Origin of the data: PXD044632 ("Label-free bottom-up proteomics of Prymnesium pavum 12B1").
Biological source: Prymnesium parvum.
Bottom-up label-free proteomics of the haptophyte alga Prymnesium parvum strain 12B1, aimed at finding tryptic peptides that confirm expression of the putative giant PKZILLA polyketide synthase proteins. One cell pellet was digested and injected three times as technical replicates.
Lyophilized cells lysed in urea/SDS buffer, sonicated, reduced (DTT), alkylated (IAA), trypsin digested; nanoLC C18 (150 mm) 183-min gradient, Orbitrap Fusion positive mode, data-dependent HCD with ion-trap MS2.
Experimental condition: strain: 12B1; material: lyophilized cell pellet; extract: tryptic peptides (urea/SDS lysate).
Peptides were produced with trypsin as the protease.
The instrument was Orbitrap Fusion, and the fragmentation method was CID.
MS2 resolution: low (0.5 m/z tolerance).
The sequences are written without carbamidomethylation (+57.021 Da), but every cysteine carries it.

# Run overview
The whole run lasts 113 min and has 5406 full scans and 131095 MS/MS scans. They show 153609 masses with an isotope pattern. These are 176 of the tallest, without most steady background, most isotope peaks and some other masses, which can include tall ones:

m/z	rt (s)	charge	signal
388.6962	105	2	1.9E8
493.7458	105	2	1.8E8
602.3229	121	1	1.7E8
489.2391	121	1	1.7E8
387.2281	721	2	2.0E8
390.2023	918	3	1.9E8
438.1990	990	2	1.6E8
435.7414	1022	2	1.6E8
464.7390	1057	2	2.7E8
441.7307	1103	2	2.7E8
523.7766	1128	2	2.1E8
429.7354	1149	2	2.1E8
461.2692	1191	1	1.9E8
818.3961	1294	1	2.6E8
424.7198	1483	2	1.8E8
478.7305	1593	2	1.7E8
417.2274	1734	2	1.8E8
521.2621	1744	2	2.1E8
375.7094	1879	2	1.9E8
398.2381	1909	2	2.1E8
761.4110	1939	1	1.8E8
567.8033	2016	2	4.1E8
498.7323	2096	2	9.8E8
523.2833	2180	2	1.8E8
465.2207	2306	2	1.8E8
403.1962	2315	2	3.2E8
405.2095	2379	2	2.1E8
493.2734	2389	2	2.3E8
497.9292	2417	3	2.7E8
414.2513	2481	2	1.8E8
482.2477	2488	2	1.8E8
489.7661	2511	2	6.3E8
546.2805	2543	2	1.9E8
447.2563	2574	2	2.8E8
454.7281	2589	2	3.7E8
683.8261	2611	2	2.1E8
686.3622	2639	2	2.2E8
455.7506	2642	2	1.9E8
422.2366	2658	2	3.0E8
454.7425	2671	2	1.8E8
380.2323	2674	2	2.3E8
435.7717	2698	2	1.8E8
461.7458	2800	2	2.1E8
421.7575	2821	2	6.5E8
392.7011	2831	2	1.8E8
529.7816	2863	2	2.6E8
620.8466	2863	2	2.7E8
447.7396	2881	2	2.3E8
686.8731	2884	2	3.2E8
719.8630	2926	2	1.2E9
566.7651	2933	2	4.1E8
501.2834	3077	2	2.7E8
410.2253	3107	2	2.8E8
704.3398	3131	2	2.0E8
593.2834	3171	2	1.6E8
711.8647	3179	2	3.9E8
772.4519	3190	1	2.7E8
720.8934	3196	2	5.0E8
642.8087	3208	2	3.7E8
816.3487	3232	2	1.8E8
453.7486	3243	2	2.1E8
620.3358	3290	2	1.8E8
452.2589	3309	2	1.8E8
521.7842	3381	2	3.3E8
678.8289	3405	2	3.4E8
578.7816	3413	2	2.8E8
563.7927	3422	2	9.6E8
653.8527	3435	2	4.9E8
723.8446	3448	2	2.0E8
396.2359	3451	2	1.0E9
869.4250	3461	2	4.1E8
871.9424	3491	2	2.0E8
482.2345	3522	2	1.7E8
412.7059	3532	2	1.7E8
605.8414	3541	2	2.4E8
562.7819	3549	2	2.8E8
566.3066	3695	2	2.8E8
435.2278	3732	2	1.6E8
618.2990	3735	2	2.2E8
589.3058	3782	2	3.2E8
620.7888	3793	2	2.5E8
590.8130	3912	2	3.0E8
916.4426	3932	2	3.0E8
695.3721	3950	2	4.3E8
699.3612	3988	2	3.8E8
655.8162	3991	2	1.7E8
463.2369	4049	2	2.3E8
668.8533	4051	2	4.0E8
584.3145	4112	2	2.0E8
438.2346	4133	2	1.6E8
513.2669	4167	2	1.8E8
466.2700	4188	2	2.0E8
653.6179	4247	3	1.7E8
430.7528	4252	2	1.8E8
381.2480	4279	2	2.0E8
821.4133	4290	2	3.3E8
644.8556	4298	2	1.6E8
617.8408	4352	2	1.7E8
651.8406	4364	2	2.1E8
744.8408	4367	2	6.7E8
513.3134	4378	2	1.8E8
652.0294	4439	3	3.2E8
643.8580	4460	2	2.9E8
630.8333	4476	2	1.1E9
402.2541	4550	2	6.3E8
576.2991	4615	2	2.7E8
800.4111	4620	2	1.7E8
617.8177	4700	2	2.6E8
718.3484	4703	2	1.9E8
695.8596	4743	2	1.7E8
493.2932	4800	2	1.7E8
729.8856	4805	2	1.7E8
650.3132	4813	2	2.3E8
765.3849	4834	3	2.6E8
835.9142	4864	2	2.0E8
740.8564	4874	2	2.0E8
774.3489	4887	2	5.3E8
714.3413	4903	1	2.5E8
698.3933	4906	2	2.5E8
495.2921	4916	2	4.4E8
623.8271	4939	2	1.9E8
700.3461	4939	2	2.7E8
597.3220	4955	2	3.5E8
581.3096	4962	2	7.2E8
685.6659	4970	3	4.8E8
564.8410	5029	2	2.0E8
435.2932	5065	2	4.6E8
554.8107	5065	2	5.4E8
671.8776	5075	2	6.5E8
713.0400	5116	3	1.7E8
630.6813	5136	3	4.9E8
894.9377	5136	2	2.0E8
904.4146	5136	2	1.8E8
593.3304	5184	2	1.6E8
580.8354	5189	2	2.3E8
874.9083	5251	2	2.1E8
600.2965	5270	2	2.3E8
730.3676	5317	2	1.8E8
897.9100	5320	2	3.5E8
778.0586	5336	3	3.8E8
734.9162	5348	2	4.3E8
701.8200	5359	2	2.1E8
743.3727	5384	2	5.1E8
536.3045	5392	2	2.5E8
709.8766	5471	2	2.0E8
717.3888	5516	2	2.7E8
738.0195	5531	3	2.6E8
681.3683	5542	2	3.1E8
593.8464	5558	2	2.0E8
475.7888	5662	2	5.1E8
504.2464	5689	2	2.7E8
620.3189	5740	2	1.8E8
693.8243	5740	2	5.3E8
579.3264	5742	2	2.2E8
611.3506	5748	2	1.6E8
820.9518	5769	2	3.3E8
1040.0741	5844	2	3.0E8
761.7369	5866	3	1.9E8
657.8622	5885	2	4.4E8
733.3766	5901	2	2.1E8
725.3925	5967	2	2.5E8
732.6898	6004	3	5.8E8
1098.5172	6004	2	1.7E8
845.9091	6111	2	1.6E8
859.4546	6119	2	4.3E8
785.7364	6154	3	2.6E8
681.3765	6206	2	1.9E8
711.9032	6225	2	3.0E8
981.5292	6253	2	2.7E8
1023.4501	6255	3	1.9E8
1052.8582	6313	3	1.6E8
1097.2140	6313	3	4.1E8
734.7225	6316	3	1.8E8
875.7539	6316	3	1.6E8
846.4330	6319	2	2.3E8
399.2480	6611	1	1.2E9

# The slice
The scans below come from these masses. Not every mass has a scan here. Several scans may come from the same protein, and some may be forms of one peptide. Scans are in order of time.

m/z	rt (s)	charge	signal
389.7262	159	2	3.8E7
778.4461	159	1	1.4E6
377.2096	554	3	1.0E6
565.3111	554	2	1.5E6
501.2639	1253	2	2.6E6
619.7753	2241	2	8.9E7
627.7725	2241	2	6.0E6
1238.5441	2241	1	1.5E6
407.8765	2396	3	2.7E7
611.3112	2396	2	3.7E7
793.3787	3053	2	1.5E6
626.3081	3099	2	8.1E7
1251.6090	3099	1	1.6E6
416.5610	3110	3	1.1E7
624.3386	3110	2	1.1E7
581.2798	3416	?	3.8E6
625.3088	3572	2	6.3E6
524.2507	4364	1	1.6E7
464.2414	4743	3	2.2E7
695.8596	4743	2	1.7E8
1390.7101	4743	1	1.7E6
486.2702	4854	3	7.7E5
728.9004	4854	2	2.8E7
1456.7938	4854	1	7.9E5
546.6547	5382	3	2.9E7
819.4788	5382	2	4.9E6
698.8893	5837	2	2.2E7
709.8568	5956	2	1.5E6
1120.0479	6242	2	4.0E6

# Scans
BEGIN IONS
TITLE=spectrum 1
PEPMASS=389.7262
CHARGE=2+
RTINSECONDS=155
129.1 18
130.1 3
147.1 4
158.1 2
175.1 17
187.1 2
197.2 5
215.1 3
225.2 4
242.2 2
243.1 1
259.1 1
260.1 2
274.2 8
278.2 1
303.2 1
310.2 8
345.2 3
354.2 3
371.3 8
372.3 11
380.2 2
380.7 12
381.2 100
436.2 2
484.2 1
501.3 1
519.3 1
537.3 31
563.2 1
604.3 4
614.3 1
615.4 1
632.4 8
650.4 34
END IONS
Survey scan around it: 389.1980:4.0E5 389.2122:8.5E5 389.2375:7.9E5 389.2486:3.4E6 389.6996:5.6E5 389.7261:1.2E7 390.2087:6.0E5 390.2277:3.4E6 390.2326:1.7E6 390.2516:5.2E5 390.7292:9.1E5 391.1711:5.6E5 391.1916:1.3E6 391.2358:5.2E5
Best match: KITSAMK, probable
Annotated peaks:
m/z 147.1: y1+
m/z 278.2: y2+
m/z 537.3: y5+
m/z 650.4: y6+
m/z 242.2: b2+
m/z 501.3: b5+
m/z 632.4: b6+
m/z 129.1: y1-H2O+
m/z 225.2: b2-NH3+
m/z 604.3: a6+
m/z 380.7: precursor-H2O++

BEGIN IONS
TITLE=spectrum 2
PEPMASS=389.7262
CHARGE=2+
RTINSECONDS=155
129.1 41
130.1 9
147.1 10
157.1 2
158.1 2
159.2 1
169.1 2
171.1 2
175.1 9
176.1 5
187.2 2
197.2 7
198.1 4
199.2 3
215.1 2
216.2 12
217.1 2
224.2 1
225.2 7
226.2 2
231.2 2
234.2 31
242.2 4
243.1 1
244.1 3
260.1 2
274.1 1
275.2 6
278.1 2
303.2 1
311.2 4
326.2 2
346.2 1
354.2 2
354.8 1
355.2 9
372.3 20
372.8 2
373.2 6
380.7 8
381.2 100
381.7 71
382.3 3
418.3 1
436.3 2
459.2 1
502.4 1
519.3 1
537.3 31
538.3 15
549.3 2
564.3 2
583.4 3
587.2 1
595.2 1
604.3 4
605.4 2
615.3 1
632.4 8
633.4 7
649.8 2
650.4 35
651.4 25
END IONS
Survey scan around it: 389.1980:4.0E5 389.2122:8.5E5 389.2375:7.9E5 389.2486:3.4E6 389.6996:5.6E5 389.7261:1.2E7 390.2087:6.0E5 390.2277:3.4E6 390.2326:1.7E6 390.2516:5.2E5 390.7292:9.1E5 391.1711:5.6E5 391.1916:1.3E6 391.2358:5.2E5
The same precursor as scan 1 and at about the same time. The peaks in common include that scan's b2+, y1+, y2+, y5+ and y6+.
Best match: KITSAMK, probable
Annotated peaks:
m/z 147.1: y1+
m/z 278.1: y2+
m/z 537.3: y5+
m/z 650.4: y6+
m/z 242.2: b2+
m/z 129.1: y1-H2O+
m/z 225.2: b2-NH3+
m/z 604.3: a6+
m/z 381.2: precursor-H2O++

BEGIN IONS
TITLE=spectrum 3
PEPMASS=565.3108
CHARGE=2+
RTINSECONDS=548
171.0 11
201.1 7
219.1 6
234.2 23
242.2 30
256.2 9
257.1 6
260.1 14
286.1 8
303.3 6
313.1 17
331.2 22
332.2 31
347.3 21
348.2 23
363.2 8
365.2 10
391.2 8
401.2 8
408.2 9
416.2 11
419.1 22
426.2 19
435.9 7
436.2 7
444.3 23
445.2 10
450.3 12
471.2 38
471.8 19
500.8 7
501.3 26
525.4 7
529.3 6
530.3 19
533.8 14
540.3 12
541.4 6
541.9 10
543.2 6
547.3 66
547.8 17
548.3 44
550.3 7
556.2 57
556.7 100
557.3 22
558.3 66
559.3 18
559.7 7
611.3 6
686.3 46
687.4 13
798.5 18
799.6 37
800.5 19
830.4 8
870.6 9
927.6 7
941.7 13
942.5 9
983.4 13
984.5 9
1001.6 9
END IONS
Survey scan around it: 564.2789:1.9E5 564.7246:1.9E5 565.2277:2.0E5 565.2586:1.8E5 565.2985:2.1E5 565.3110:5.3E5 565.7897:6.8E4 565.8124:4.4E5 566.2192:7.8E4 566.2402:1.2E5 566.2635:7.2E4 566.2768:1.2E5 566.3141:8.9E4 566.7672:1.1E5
Best match: STAALKPEGQK, confident
Annotated peaks:
m/z 332.2: y3+
m/z 558.3: y5+
m/z 686.3: y6+
m/z 799.6: y7+
m/z 870.6: y8+
m/z 435.9: y8++
m/z 941.7: y9+
m/z 471.2: y9++
m/z 260.1: b3+
m/z 331.2: b4+
m/z 444.3: b5+
m/z 798.5: b8+
m/z 983.4: b10+
m/z 540.3: y5-H2O+
m/z 171.0: b2-H2O+
m/z 242.2: b3-H2O+
m/z 313.1: b4-H2O+
m/z 426.2: b5-H2O+
m/z 303.3: a4+
m/z 556.7: precursor-H2O++
m/z 559.3: y5+ 13C
m/z 687.4: y6+ 13C
m/z 800.5: y7+ 13C
m/z 942.5: y9+ 13C
m/z 984.5: b10+ 13C

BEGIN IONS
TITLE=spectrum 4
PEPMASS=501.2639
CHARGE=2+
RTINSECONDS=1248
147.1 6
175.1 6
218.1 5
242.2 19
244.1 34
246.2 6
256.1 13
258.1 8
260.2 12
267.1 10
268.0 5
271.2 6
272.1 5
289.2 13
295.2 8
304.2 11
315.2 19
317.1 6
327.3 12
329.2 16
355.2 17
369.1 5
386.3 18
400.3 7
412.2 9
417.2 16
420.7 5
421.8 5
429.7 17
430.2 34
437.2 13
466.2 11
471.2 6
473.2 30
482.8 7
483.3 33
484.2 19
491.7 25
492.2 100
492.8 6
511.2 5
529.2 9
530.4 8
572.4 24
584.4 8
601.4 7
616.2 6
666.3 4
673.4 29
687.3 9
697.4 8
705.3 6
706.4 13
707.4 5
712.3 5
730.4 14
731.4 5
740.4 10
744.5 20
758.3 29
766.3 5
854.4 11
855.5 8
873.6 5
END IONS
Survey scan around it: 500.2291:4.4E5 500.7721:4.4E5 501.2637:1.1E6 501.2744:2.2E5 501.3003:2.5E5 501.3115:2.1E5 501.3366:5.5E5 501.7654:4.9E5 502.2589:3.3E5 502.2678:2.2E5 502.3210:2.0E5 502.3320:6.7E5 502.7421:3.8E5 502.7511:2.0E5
Best match: GAEATVSAAPK, confident
Annotated peaks:
m/z 147.1: y1+
m/z 244.1: y2+
m/z 315.2: y3+
m/z 386.3: y4+
m/z 473.2: y5+
m/z 572.4: y6+
m/z 673.4: y7+
m/z 744.5: y8+
m/z 873.6: y9+
m/z 437.2: y9++
m/z 258.1: b3+
m/z 329.2: b4+
m/z 430.2: b5+
m/z 529.2: b6+
m/z 616.2: b7+
m/z 687.3: b8+
m/z 758.3: b9+
m/z 369.1: y4-NH3+
m/z 412.2: b5-H2O+
m/z 511.2: b6-H2O+
m/z 740.4: b9-H2O+
m/z 730.4: a9+
m/z 492.2: precursor-H2O++

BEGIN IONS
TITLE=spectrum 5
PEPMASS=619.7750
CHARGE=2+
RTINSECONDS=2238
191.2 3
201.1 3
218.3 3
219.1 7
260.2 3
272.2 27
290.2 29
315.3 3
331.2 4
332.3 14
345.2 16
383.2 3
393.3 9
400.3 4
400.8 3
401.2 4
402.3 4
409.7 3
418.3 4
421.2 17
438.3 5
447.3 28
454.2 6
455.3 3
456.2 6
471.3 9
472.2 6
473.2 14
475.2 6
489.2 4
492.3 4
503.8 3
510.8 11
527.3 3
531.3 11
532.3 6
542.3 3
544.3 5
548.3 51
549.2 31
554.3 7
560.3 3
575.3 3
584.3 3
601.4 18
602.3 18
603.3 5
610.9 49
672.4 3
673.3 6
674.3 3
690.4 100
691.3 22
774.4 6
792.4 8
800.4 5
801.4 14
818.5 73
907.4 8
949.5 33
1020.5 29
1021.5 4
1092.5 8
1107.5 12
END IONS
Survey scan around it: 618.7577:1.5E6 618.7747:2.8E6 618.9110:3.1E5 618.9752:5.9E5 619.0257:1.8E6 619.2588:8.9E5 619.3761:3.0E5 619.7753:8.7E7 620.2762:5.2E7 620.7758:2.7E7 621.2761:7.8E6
Best match: MSAMQAATDNAK, confident
Annotated peaks:
m/z 218.3: y2+
m/z 332.3: y3+
m/z 447.3: y4+
m/z 548.3: y5+
m/z 690.4: y7+
m/z 818.5: y8+
m/z 409.7: y8++
m/z 949.5: y9+
m/z 475.2: y9++
m/z 1020.5: y10+
m/z 510.8: y10++
m/z 1107.5: y11+
m/z 554.3: y11++
m/z 219.1: b2+
m/z 290.2: b3+
m/z 421.2: b4+
m/z 792.4: b8+
m/z 907.4: b9+
m/z 1021.5: b10+
m/z 1092.5: b11+
m/z 315.3: y3-NH3+
m/z 672.4: y7-H2O+
m/z 800.4: y8-H2O+
m/z 801.4: y8-NH3+
m/z 272.2: b3-H2O+
m/z 774.4: b8-H2O+
m/z 191.2: a2+
m/z 393.3: a4+
m/z 531.3: y5-NH3+ or b5-H2O+
m/z 602.3: b6-H2O+ or y6-NH3+
m/z 610.9: precursor-H2O++

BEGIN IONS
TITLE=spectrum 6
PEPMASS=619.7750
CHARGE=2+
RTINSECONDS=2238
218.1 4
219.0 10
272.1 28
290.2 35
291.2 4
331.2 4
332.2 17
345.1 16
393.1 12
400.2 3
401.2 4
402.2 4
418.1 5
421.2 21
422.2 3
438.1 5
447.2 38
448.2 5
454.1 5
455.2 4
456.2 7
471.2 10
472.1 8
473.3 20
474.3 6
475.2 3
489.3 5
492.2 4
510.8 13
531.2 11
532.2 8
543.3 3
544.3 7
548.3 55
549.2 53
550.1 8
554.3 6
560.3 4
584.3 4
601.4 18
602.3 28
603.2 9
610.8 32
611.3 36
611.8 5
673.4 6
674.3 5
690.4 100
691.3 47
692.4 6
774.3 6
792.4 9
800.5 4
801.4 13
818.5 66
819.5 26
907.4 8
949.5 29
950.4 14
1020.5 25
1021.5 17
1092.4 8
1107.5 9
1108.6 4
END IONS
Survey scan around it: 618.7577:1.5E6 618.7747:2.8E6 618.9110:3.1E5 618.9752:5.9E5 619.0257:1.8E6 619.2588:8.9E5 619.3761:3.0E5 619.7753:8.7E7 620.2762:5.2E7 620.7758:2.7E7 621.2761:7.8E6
The same precursor as scan 5 and at about the same time. Shared peaks include that scan's y5+, y7+, y8+, y9+, y10+, y10++, y11+ and y11++.
Best match: MSAMQAATDNAK, confident
Annotated peaks:
m/z 218.1: y2+
m/z 332.2: y3+
m/z 447.2: y4+
m/z 548.3: y5+
m/z 690.4: y7+
m/z 818.5: y8+
m/z 949.5: y9+
m/z 1020.5: y10+
m/z 510.8: y10++
m/z 1107.5: y11+
m/z 554.3: y11++
m/z 219.0: b2+
m/z 290.2: b3+
m/z 421.2: b4+
m/z 792.4: b8+
m/z 907.4: b9+
m/z 1021.5: b10+
m/z 1092.4: b11+
m/z 601.4: y6-H2O+
m/z 800.5: y8-H2O+
m/z 801.4: y8-NH3+
m/z 272.1: b3-H2O+
m/z 531.2: b5-H2O+
m/z 774.3: b8-H2O+
m/z 393.1: a4+
m/z 602.3: b6-H2O+ or y6-NH3+
m/z 610.8: precursor-H2O++
m/z 422.2: b4+ 13C
m/z 448.2: y4+ 13C
m/z 819.5: y8+ 13C
m/z 950.4: y9+ 13C
m/z 1108.6: y11+ 13C

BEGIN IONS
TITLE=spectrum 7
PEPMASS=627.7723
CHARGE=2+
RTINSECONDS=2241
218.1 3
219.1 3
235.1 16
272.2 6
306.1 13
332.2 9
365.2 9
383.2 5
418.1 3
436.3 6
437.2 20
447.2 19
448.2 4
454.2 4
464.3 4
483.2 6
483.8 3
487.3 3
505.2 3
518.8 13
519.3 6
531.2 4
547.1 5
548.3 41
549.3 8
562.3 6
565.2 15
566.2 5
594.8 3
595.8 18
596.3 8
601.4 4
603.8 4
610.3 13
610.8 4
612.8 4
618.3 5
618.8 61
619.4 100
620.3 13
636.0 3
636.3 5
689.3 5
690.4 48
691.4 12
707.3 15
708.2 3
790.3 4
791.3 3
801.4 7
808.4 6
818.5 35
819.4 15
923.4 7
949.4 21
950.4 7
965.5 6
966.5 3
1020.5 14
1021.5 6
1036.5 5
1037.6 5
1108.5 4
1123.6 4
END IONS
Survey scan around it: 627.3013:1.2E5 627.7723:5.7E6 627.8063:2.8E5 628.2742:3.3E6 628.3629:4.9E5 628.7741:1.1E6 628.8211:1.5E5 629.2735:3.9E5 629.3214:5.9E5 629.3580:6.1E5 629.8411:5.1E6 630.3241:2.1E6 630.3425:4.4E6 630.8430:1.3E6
Against scan 5, this peptide measures about 15.99 Da heavier. Recurring here: that scan's b2+, y2+, y3+, y4+, y5+, y7+ and y8+. Moved by the same mass: that scan's b4+ to 437.2, b8+ to 808.4, b9+ to 923.4, b10+ to 1037.6, b11+ to 1108.5.
Best match: MSAM(+15.99)QAATDNAK, confident
Annotated peaks:
m/z 218.1: y2+
m/z 332.2: y3+
m/z 447.2: y4+
m/z 548.3: y5+
m/z 619.4: y6+
m/z 690.4: y7+
m/z 818.5: y8+
m/z 965.5: y9+
m/z 1036.5: y10+
m/z 518.8: y10++
m/z 1123.6: y11+
m/z 562.3: y11++
m/z 219.1: b2+
m/z 437.2: b4+
m/z 565.2: b5+
m/z 636.3: b6+
m/z 707.3: b7+
m/z 808.4: b8+
m/z 923.4: b9+
m/z 1037.6: b10+
m/z 1108.5: b11+
m/z 531.2: y5-NH3+
m/z 601.4: y6-H2O+
m/z 801.4: y8-NH3+
m/z 272.2: b3-H2O+
m/z 547.1: b5-H2O+
m/z 618.3: b6-H2O+
m/z 689.3: b7-H2O+
m/z 790.3: b8-H2O+
m/z 618.8: precursor-H2O++
m/z 448.2: y4+ 13C
m/z 549.3: y5+ 13C
m/z 566.2: b5+ 13C
m/z 620.3: y6+ 13C
m/z 691.4: y7+ 13C
m/z 708.2: b7+ 13C
m/z 819.4: y8+ 13C
m/z 966.5: y9+ 13C

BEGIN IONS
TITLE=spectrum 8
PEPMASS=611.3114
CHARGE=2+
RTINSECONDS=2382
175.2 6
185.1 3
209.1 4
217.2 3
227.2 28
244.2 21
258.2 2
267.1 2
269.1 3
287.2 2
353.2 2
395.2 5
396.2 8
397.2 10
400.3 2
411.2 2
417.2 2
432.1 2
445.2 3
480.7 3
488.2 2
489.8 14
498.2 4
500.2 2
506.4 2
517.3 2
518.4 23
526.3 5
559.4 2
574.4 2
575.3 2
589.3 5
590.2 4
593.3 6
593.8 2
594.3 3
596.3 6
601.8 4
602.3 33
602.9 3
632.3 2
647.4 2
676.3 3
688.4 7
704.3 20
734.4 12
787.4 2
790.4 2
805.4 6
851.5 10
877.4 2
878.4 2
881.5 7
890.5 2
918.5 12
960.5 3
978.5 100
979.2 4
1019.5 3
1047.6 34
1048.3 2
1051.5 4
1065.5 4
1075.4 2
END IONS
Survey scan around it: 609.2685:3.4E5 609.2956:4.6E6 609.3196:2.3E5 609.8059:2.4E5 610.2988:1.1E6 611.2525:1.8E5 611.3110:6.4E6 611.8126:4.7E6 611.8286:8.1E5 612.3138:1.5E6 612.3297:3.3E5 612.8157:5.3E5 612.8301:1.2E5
Best match: SRPFSETLER, confident
Annotated peaks:
m/z 175.2: y1+
m/z 417.2: y3+
m/z 518.4: y4+
m/z 734.4: y6+
m/z 881.5: y7+
m/z 978.5: y8+
m/z 489.8: y8++
m/z 244.2: b2+
m/z 575.3: b5+
m/z 704.3: b6+
m/z 805.4: b7+
m/z 918.5: b8+
m/z 1047.6: b9+
m/z 960.5: y8-H2O+
m/z 227.2: b2-NH3+
m/z 787.4: b7-H2O+
m/z 890.5: a8+
m/z 1019.5: a9+
m/z 602.3: precursor-H2O++

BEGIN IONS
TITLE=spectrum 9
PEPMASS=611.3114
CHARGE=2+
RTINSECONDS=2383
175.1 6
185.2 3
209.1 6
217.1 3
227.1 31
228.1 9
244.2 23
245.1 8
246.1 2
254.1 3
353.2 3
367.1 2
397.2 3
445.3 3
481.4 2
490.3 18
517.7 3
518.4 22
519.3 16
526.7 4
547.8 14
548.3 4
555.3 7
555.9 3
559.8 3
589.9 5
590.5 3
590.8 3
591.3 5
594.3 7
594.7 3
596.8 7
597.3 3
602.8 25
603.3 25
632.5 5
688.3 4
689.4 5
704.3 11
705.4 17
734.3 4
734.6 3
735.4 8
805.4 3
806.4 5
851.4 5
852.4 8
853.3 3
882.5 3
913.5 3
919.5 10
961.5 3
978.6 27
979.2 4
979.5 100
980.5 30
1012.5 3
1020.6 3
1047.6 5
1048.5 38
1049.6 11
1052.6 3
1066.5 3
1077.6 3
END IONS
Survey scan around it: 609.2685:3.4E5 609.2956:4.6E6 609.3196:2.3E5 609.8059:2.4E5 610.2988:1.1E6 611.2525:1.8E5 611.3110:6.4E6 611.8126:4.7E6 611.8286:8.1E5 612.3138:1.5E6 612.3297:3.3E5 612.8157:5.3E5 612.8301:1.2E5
Same precursor as scan 8 and at about the same time. Shared peaks include scan 8's b2+, b6+, b7+, b9+, y1+, y4+ and y8+.
Best match: SRPFSETLER, confident
Annotated peaks:
m/z 175.1: y1+
m/z 518.4: y4+
m/z 978.6: y8+
m/z 244.2: b2+
m/z 704.3: b6+
m/z 805.4: b7+
m/z 1047.6: b9+
m/z 961.5: y8-NH3+
m/z 227.1: b2-NH3+

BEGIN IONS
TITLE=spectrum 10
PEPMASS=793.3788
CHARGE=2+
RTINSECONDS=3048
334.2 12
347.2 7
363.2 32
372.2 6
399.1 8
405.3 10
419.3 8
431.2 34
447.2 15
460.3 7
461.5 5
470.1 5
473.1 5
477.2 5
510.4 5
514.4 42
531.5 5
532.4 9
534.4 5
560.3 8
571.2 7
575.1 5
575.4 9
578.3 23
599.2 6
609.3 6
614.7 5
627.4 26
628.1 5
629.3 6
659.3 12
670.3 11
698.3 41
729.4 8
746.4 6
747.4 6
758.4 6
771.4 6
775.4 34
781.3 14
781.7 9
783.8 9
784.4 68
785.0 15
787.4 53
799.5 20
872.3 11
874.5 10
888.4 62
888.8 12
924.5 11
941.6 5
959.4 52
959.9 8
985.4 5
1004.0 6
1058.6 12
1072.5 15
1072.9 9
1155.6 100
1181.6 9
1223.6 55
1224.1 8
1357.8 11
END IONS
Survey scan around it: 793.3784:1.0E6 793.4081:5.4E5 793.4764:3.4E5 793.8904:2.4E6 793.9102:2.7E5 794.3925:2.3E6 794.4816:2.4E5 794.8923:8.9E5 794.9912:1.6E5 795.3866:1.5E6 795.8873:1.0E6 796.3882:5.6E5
Best match: VESDPVATPDAVEEK, confident
Annotated peaks:
m/z 405.3: y3+
m/z 575.4: y5+
m/z 787.4: y7+
m/z 888.4: y8+
m/z 959.4: y9+
m/z 1058.6: y10+
m/z 1155.6: y11+
m/z 578.3: y11++
m/z 1357.8: y13+
m/z 431.2: b4+
m/z 627.4: b6+
m/z 698.3: b7+
m/z 799.5: b8+
m/z 1181.6: b12+
m/z 941.6: y9-H2O+
m/z 510.4: b5-H2O+
m/z 609.3: b6-H2O+
m/z 781.3: b8-H2O+
m/z 599.2: a6+
m/z 771.4: a8+
m/z 784.4: precursor-H2O++

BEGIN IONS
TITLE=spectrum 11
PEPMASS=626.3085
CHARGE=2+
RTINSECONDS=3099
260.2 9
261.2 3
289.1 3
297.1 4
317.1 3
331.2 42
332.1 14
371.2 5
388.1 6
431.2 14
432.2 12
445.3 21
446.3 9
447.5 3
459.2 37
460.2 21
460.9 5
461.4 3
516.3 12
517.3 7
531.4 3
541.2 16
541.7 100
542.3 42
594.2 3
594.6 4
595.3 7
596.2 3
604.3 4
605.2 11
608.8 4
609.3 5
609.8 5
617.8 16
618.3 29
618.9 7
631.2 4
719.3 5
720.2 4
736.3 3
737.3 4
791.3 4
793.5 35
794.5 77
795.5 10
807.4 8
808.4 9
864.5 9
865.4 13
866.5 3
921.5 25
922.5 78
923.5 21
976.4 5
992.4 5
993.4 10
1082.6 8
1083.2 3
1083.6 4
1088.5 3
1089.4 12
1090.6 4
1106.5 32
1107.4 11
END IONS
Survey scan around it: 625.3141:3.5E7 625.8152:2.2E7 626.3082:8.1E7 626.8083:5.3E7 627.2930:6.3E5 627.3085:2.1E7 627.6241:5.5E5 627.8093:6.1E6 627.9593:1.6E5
Best match: GLCGAYNANAIK, confident
Annotated peaks:
m/z 260.2: y2+
m/z 445.3: y4+
m/z 516.3: y5+
m/z 793.5: y7+
m/z 864.5: y8+
m/z 921.5: y9+
m/z 541.7: y10++
m/z 388.1: b4+
m/z 459.2: b5+
m/z 736.3: b7+
m/z 807.4: b8+
m/z 992.4: b10+
m/z 371.2: b4-NH3+
m/z 604.3: b6-H2O+
m/z 719.3: b7-NH3+
m/z 1088.5: b11-NH3+
m/z 431.2: a5+
m/z 331.2: b3+ or y3+

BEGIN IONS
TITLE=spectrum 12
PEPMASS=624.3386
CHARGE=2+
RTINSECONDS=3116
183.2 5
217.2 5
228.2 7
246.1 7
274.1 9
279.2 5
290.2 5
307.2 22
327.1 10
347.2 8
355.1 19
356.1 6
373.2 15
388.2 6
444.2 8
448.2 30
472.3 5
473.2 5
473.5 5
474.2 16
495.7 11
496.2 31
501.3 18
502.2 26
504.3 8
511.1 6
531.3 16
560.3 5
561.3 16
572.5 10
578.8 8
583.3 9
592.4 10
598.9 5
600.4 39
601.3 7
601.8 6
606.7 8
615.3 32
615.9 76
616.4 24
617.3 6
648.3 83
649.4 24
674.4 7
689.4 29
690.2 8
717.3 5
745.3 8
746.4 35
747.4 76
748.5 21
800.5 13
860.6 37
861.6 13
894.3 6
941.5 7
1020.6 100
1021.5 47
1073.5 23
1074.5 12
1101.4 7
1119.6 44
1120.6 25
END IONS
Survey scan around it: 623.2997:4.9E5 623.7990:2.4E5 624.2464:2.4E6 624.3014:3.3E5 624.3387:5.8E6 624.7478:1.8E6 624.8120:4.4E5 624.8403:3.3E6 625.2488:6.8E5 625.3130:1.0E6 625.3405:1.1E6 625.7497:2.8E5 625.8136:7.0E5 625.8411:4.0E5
Best match: KVCLVSITGDR, confident
Annotated peaks:
m/z 290.2: y2+
m/z 347.2: y3+
m/z 448.2: y4+
m/z 561.3: y5+
m/z 648.3: y6+
m/z 747.4: y7+
m/z 860.6: y8+
m/z 1020.6: y9+
m/z 1119.6: y10+
m/z 560.3: y10++
m/z 228.2: b2+
m/z 388.2: b3+
m/z 501.3: b4+
m/z 600.4: b5+
m/z 800.5: b7+
m/z 1073.5: b10+
m/z 583.3: b5-NH3+
m/z 941.5: b9-NH3+
m/z 615.3: precursor-H2O++
m/z 601.3: b5+ 13C
m/z 649.4: y6+ 13C
m/z 748.5: y7+ 13C
m/z 861.6: y8+ 13C
m/z 1021.5: y9+ 13C
m/z 1074.5: b10+ 13C
m/z 1120.6: y10+ 13C

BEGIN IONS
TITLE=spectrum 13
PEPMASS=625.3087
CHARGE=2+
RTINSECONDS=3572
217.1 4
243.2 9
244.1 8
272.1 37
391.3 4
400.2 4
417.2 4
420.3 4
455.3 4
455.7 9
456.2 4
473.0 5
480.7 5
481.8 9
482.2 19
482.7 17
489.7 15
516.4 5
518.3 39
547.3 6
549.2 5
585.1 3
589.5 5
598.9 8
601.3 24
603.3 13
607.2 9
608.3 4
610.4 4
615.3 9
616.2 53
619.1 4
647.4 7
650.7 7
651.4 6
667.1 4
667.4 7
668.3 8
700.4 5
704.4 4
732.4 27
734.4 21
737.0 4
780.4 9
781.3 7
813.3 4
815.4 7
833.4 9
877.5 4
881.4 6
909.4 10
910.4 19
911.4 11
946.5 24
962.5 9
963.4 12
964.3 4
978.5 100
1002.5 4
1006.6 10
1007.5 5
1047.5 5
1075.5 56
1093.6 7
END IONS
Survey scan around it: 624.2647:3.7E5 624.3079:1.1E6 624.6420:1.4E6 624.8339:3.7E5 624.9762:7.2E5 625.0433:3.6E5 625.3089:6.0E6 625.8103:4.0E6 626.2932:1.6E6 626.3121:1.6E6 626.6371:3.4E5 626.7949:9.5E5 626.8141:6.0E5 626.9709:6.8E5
Compared with scan 8, the neutral mass is about 27.99 Da heavier. Recurring here: scan 8's y3+, y4+, y6+, y7+, y8+ and y8++. Moved by the same mass: that scan's b2+ to 272.1, b5+ to 603.3, b6+ to 732.4, b7+ to 833.4, b8+ to 946.5.
Best match: (+27.99)-SRPFSETLER, likely; else S(+27.99)RPFSETLER, unlikely
Annotated peaks, assuming the first:
m/z 417.2: y3+
m/z 518.3: y4+
m/z 647.4: y5+
m/z 734.4: y6+
m/z 881.4: y7+
m/z 978.5: y8+
m/z 489.7: y8++
m/z 272.1: b2+
m/z 516.4: b4+
m/z 603.3: b5+
m/z 732.4: b6+
m/z 833.4: b7+
m/z 946.5: b8+
m/z 1075.5: b9+
m/z 400.2: y3-NH3+
m/z 815.4: b7-H2O+
m/z 704.4: a6+
m/z 1047.5: a9+
m/z 616.2: precursor-H2O++

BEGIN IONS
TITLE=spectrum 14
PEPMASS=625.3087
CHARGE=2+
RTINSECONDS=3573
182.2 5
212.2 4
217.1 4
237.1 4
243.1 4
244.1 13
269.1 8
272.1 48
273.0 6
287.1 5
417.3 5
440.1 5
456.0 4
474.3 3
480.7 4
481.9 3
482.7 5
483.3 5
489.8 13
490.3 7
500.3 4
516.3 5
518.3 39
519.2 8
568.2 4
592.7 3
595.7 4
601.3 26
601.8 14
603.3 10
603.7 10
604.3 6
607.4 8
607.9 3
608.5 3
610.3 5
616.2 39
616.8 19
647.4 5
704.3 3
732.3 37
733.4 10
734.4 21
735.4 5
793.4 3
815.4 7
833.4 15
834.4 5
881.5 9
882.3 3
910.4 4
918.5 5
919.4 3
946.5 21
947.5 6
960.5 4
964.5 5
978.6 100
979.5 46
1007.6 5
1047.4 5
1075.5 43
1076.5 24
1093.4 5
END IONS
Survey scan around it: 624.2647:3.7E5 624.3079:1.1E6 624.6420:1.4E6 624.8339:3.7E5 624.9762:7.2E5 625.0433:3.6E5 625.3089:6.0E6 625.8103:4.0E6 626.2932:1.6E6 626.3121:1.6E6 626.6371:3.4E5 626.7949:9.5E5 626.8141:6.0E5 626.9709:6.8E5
Relative to scan 8, the neutral mass is about 27.99 Da heavier. Recurring here: scan 8's y3+, y4+, y6+, y7+, y8+ and y8++. Moved by the same mass: scan 8's b2+ to 272.1, b5+ to 603.3, b6+ to 732.3, b7+ to 833.4, b8+ to 946.5.
Best match: (+27.99)-SRPFSETLER, likely; else S(+27.99)RPFSETLER, unlikely
Annotated peaks, assuming the first:
m/z 417.3: y3+
m/z 518.3: y4+
m/z 647.4: y5+
m/z 734.4: y6+
m/z 881.5: y7+
m/z 978.6: y8+
m/z 489.8: y8++
m/z 272.1: b2+
m/z 516.3: b4+
m/z 603.3: b5+
m/z 732.3: b6+
m/z 833.4: b7+
m/z 946.5: b8+
m/z 1075.5: b9+
m/z 287.1: y2-NH3+
m/z 500.3: y4-H2O+
m/z 960.5: y8-H2O+
m/z 815.4: b7-H2O+
m/z 244.1: a2+
m/z 704.3: a6+
m/z 918.5: a8+
m/z 616.2: precursor-H2O++
m/z 519.2: y4+ 13C
m/z 733.4: b6+ 13C
m/z 735.4: y6+ 13C
m/z 834.4: b7+ 13C
m/z 882.3: y7+ 13C
m/z 947.5: b8+ 13C
m/z 979.5: y8+ 13C
m/z 1076.5: b9+ 13C

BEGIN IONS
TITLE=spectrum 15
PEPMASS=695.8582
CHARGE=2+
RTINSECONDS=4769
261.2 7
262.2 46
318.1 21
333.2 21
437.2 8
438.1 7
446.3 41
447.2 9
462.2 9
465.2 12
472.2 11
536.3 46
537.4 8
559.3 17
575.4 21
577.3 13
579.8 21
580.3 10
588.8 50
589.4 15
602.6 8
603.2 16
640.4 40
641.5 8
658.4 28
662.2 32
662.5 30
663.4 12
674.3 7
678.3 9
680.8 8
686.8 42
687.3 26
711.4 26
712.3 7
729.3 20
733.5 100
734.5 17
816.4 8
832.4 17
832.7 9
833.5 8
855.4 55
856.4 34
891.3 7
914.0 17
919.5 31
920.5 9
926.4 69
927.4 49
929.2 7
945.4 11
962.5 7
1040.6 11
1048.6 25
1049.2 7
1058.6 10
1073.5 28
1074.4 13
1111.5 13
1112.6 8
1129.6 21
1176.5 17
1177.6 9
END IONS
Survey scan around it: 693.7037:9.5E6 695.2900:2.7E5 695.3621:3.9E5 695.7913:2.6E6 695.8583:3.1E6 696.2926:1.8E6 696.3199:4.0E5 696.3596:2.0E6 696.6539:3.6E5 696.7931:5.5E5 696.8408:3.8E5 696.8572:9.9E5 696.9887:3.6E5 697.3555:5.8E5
Best match: TLQESVASELASR, confident
Annotated peaks:
m/z 262.2: y2+
m/z 333.2: y3+
m/z 446.3: y4+
m/z 575.4: y5+
m/z 662.2: y6+
m/z 733.5: y7+
m/z 832.4: y8+
m/z 919.5: y9+
m/z 1048.6: y10+
m/z 1176.5: y11+
m/z 588.8: y11++
m/z 472.2: b4+
m/z 559.3: b5+
m/z 658.4: b6+
m/z 729.3: b7+
m/z 816.4: b8+
m/z 945.4: b9+
m/z 1058.6: b10+
m/z 1129.6: b11+
m/z 640.4: b6-H2O+
m/z 711.4: b7-H2O+
m/z 1040.6: b10-H2O+
m/z 1111.5: b11-H2O+
m/z 686.8: precursor-H2O++
m/z 447.2: y4+ 13C
m/z 712.3: b7-H2O+ 13C
m/z 734.5: y7+ 13C
m/z 920.5: y9+ 13C
m/z 1177.6: y11+ 13C

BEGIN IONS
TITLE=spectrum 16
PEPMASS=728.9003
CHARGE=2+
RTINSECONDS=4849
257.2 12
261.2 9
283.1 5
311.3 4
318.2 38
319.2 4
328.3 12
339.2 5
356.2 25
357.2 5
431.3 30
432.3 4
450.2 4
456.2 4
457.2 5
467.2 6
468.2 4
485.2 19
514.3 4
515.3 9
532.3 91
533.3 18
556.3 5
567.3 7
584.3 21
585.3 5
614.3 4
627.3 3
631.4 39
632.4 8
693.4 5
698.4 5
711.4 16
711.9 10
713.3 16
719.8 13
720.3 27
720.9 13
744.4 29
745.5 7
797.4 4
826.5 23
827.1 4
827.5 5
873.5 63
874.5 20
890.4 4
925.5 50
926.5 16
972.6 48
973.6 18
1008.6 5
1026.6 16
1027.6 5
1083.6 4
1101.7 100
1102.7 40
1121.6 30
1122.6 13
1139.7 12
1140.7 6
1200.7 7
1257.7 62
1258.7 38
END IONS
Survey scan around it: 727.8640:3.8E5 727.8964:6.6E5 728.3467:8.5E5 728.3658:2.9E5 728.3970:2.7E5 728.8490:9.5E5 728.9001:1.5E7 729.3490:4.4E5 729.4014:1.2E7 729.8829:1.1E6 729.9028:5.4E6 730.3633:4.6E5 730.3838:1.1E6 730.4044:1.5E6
Best match: AQGVEVELVTIGNK, confident
Annotated peaks:
m/z 261.2: y2+
m/z 318.2: y3+
m/z 431.3: y4+
m/z 532.3: y5+
m/z 631.4: y6+
m/z 744.4: y7+
m/z 873.5: y8+
m/z 972.6: y9+
m/z 1101.7: y10+
m/z 1200.7: y11+
m/z 1257.7: y12+
m/z 693.4: y13++
m/z 257.2: b3+
m/z 356.2: b4+
m/z 485.2: b5+
m/z 584.3: b6+
m/z 713.3: b7+
m/z 826.5: b8+
m/z 925.5: b9+
m/z 1026.6: b10+
m/z 1139.7: b11+
m/z 514.3: y5-H2O+
m/z 515.3: y5-NH3+
m/z 614.3: y6-NH3+
m/z 1083.6: y10-H2O+
m/z 339.2: b4-NH3+
m/z 467.2: b5-H2O+
m/z 567.3: b6-NH3+
m/z 1008.6: b10-H2O+
m/z 1121.6: b11-H2O+
m/z 328.3: a4+
m/z 457.2: a5+
m/z 556.3: a6+
m/z 719.8: precursor-H2O++
m/z 357.2: b4+ 13C
m/z 432.3: y4+ 13C
m/z 533.3: y5+ 13C
m/z 585.3: b6+ 13C
m/z 632.4: y6+ 13C
m/z 745.5: y7+ 13C
m/z 874.5: y8+ 13C
m/z 926.5: b9+ 13C
m/z 973.6: y9+ 13C
m/z 1027.6: b10+ 13C
m/z 1102.7: y10+ 13C
m/z 1122.6: b11-H2O+ 13C
m/z 1140.7: b11+ 13C
m/z 1258.7: y12+ 13C

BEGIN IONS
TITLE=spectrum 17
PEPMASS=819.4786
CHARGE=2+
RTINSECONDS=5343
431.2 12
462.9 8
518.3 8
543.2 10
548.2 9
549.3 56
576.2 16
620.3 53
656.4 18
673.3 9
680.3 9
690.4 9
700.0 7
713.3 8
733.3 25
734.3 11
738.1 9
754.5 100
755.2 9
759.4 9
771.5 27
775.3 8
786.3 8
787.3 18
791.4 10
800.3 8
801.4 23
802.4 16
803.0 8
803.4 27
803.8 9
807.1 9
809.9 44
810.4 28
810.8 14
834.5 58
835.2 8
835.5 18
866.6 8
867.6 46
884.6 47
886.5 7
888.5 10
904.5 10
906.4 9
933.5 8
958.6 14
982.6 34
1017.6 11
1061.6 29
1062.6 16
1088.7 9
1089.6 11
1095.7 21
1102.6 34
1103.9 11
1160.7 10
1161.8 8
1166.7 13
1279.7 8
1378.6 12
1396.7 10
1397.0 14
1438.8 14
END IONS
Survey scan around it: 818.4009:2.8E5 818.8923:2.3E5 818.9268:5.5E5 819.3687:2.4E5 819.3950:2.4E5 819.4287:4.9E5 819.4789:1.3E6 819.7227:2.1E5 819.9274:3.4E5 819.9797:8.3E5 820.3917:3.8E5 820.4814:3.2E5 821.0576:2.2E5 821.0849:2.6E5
Best match: LKTEALDIPLLQQR, confident
Annotated peaks:
m/z 431.2: y3+
m/z 754.5: y6+
m/z 867.6: y7+
m/z 982.6: y8+
m/z 1095.7: y9+
m/z 1166.7: y10+
m/z 1396.7: y12+
m/z 656.4: b6+
m/z 771.5: b7+
m/z 884.6: b8+
m/z 866.6: b8-H2O+
m/z 810.4: precursor-H2O++

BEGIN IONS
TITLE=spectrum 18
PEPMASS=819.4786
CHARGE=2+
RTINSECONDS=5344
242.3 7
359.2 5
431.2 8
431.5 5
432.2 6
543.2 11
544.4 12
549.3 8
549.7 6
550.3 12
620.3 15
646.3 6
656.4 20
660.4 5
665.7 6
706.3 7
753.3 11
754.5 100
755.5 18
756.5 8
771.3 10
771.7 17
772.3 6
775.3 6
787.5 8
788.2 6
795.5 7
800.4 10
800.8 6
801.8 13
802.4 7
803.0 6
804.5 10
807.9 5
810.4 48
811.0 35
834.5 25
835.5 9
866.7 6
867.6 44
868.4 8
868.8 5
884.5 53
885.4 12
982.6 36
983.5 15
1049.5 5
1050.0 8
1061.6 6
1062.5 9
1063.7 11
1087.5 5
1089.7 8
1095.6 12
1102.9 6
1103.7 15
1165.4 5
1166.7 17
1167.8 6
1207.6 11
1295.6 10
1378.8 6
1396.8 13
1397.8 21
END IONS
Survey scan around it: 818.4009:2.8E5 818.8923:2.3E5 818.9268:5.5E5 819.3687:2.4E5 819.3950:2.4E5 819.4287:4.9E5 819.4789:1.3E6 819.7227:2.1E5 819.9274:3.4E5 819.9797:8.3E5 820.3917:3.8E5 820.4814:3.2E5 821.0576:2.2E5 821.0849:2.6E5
The same precursor as scan 17 and at about the same time. Recurring here: that scan's b8+, y3+, y6+, y7+, y8+, y9+, y10+ and y12+.
Best match: LKTEALDIPLLQQR, confident
Annotated peaks:
m/z 431.2: y3+
m/z 544.4: y4+
m/z 754.5: y6+
m/z 867.6: y7+
m/z 982.6: y8+
m/z 1095.6: y9+
m/z 1166.7: y10+
m/z 1295.6: y11+
m/z 1396.8: y12+
m/z 242.3: b2+
m/z 543.2: b5+
m/z 656.4: b6+
m/z 771.3: b7+
m/z 884.5: b8+
m/z 1207.6: b11+
m/z 1378.8: y12-H2O+
m/z 866.7: b8-H2O+
m/z 810.4: precursor-H2O++
m/z 755.5: y6+ 13C
m/z 885.4: b8+ 13C
m/z 983.5: y8+ 13C
m/z 1167.8: y10+ 13C

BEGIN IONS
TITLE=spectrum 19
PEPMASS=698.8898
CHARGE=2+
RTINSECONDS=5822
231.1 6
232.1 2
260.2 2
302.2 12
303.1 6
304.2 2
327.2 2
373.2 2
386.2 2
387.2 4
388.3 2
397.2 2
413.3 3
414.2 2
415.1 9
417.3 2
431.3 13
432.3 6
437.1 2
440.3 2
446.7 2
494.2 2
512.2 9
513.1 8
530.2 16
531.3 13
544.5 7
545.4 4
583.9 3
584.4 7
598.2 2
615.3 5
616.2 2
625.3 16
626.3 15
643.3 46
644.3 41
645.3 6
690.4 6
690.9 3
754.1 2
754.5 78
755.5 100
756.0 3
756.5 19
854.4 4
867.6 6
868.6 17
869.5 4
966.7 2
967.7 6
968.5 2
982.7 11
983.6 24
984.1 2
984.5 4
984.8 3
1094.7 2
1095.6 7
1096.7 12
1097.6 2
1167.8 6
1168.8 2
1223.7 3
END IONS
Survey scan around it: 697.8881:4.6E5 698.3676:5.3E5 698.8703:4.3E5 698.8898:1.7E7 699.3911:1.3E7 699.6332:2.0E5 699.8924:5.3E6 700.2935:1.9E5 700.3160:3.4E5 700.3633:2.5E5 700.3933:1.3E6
Compared with scan 17, the neutral mass is about 241.18 Da lighter. The peaks in common include that scan's y3+, y6+, y7+, y8+ and y9+. Moved by the same mass: that scan's b6+ to 415.1 (b4+ here), b7+ to 530.2 (b5+ here), b8+ to 643.3 (b6+ here).
Best match: TEALDIPLLQQR, confident
Annotated peaks:
m/z 431.3: y3+
m/z 544.5: y4+
m/z 754.5: y6+
m/z 867.6: y7+
m/z 982.7: y8+
m/z 1095.6: y9+
m/z 583.9: y10++
m/z 231.1: b2+
m/z 302.2: b3+
m/z 415.1: b4+
m/z 530.2: b5+
m/z 643.3: b6+
m/z 966.7: b9+
m/z 1094.7: b10+
m/z 413.3: y3-H2O+
m/z 397.2: b4-H2O+
m/z 512.2: b5-H2O+
m/z 625.3: b6-H2O+
m/z 387.2: a4+
m/z 615.3: a6+

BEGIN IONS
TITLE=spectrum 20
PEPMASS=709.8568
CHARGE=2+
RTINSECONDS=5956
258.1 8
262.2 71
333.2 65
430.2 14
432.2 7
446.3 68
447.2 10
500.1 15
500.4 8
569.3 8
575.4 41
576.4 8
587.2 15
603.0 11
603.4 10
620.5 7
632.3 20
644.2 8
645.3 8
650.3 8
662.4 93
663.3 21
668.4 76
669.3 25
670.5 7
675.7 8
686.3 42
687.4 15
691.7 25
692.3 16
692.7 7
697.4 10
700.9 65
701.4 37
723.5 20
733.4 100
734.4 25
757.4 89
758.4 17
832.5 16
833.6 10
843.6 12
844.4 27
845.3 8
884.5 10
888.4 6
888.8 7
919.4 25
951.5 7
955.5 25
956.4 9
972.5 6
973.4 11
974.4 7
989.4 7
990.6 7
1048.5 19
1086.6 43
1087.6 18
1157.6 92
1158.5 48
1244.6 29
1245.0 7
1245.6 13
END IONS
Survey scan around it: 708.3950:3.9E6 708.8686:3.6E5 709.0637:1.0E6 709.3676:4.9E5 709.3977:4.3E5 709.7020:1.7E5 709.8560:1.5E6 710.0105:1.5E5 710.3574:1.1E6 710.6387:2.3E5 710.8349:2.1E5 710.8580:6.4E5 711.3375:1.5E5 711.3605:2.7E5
Relative to scan 15, this peptide measures about 28.00 Da heavier. The peaks in common include scan 15's y3+, y4+, y5+, y6+, y7+, y8+, y9+ and y10+. Moved by the same mass: that scan's b5+ to 587.2, b6+ to 686.3, b7+ to 757.4, b8+ to 844.4, b9+ to 973.4.
Best match: (+27.99)-TLQESVASELASR, probable
Annotated peaks:
m/z 262.2: y2+
m/z 333.2: y3+
m/z 446.3: y4+
m/z 575.4: y5+
m/z 662.4: y6+
m/z 733.4: y7+
m/z 832.5: y8+
m/z 919.4: y9+
m/z 1048.5: y10+
m/z 587.2: b5+
m/z 686.3: b6+
m/z 757.4: b7+
m/z 844.4: b8+
m/z 973.4: b9+
m/z 1086.6: b10+
m/z 1157.6: b11+
m/z 1244.6: b12+
m/z 644.2: y6-H2O+
m/z 569.3: b5-H2O+
m/z 668.4: b6-H2O+
m/z 955.5: b9-H2O+
m/z 700.9: precursor-H2O++
m/z 447.2: y4+ 13C
m/z 576.4: y5+ 13C
m/z 663.3: y6+ 13C
m/z 669.3: b6-H2O+ 13C
m/z 687.4: b6+ 13C
m/z 734.4: y7+ 13C
m/z 758.4: b7+ 13C
m/z 833.6: y8+ 13C
m/z 845.3: b8+ 13C
m/z 974.4: b9+ 13C
m/z 1087.6: b10+ 13C
m/z 1158.5: b11+ 13C

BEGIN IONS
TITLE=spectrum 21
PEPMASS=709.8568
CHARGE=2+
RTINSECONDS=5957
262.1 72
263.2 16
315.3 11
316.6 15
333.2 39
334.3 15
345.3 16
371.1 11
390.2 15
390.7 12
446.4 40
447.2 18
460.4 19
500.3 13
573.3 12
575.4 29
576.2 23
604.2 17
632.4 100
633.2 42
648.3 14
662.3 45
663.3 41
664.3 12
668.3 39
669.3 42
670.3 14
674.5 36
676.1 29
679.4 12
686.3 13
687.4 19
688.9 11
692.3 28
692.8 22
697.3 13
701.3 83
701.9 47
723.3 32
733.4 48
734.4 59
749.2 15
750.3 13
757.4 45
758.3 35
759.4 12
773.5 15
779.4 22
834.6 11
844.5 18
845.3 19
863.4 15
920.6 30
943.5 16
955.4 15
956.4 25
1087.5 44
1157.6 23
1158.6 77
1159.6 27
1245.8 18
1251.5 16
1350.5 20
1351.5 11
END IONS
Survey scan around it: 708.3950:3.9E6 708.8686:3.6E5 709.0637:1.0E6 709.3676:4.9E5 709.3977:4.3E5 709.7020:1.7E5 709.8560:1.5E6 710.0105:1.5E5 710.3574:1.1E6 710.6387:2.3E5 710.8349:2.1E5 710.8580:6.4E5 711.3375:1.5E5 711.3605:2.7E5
The same precursor as scan 20 and at about the same time. The peaks in common include that scan's b8+, b11+, y2+, y3+, y4+, y5+, y6+ and y7+.
Best match: (+27.99)-TLQESVASELASR, probable
Annotated peaks:
m/z 262.1: y2+
m/z 333.2: y3+
m/z 446.4: y4+
m/z 575.4: y5+
m/z 662.3: y6+
m/z 733.4: y7+
m/z 460.4: y9++
m/z 371.1: b3+
m/z 500.3: b4+
m/z 686.3: b6+
m/z 757.4: b7+
m/z 844.5: b8+
m/z 1157.6: b11+
m/z 668.3: b6-H2O+
m/z 955.4: b9-H2O+
m/z 956.4: b9-NH3+
m/z 701.3: precursor-H2O++

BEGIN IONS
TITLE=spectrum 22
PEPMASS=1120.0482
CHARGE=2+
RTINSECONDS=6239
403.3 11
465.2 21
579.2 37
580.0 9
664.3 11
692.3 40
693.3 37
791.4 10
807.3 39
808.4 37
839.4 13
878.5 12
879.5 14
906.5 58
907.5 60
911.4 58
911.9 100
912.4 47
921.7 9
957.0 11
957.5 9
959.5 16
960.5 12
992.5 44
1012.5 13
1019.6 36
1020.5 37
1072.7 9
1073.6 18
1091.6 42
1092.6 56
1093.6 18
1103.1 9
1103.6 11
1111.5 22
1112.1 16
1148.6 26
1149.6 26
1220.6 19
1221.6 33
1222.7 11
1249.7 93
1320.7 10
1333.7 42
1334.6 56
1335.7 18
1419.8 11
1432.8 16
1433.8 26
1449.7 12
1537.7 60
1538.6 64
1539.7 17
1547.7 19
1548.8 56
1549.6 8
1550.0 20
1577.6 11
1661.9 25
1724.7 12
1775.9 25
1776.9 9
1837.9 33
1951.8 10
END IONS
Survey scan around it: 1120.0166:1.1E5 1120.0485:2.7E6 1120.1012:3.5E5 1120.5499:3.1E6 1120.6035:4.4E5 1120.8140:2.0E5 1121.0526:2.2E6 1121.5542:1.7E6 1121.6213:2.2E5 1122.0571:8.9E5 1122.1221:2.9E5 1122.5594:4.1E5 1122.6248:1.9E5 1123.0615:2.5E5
Best match: unknown

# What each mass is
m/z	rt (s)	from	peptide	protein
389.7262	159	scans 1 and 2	KITSAMK	F-ATPase gamma subunit (A0AB34JGA5)
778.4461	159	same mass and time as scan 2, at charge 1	KITSAMK	F-ATPase gamma subunit (A0AB34JGA5)
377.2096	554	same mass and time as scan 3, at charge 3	STAALKPEGQK	Uncharacterized protein (A0AB34JLY6)
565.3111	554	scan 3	STAALKPEGQK	Uncharacterized protein (A0AB34JLY6)
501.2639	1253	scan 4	GAEATVSAAPK	Uncharacterized protein (A0AB34JLY6)
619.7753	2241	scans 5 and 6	MSAMQAATDNAK	F-ATPase gamma subunit (A0AB34JGA5)
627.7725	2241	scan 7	MSAM(+15.99)QAATDNAK	F-ATPase gamma subunit (A0AB34JGA5)
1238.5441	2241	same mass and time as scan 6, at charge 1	MSAMQAATDNAK	F-ATPase gamma subunit (A0AB34JGA5)
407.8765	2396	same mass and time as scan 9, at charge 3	SRPFSETLER	F-ATPase gamma subunit (A0AB34JGA5)
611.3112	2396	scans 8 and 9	SRPFSETLER	F-ATPase gamma subunit (A0AB34JGA5)
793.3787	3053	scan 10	VESDPVATPDAVEEK	Uncharacterized protein (A0AB34JLY6)
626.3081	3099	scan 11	GLCGAYNANAIK	F-ATPase gamma subunit (A0AB34JGA5)
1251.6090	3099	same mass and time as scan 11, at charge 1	GLCGAYNANAIK	F-ATPase gamma subunit (A0AB34JGA5)
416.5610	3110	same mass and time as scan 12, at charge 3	KVCLVSITGDR	F-ATPase gamma subunit (A0AB34JGA5)
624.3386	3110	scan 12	KVCLVSITGDR	F-ATPase gamma subunit (A0AB34JGA5)
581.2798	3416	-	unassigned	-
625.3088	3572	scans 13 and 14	(+27.99)-SRPFSETLER (site uncertain)	F-ATPase gamma subunit (A0AB34JGA5)
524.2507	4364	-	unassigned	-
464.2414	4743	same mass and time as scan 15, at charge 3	TLQESVASELASR	F-ATPase gamma subunit (A0AB34JGA5)
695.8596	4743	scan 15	TLQESVASELASR	F-ATPase gamma subunit (A0AB34JGA5)
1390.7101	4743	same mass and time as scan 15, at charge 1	TLQESVASELASR	F-ATPase gamma subunit (A0AB34JGA5)
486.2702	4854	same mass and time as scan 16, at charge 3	AQGVEVELVTIGNK	F-ATPase gamma subunit (A0AB34JGA5)
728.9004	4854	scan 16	AQGVEVELVTIGNK	F-ATPase gamma subunit (A0AB34JGA5)
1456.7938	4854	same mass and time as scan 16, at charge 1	AQGVEVELVTIGNK	F-ATPase gamma subunit (A0AB34JGA5)
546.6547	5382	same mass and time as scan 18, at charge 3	LKTEALDIPLLQQR	F-ATPase gamma subunit (A0AB34JGA5)
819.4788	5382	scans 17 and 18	LKTEALDIPLLQQR	F-ATPase gamma subunit (A0AB34JGA5)
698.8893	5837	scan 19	TEALDIPLLQQR	F-ATPase gamma subunit (A0AB34JGA5)
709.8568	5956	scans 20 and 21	(+27.99)-TLQESVASELASR	F-ATPase gamma subunit (A0AB34JGA5)
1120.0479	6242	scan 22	unassigned	-

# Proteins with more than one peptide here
- Scans 1, 2, 5, 6, 7, 8, 9, 11, 12, 13, 14, 15, 16, 17, 18, 19, 20 and 21: 9 peptides of F-ATPase gamma subunit (AB1Y20_023323, A0AB34JGA5). These scans cover residues 83-89, 106-115, 124-137, 141-163, 174-187 and 322-346 of its 380 residues.
- Scans 3, 4 and 10: 3 peptides of Uncharacterized protein (AB1Y20_021392, A0AB34JLY6). These scans cover residues 160-174, 509-519 and 618-628 of its 769 residues.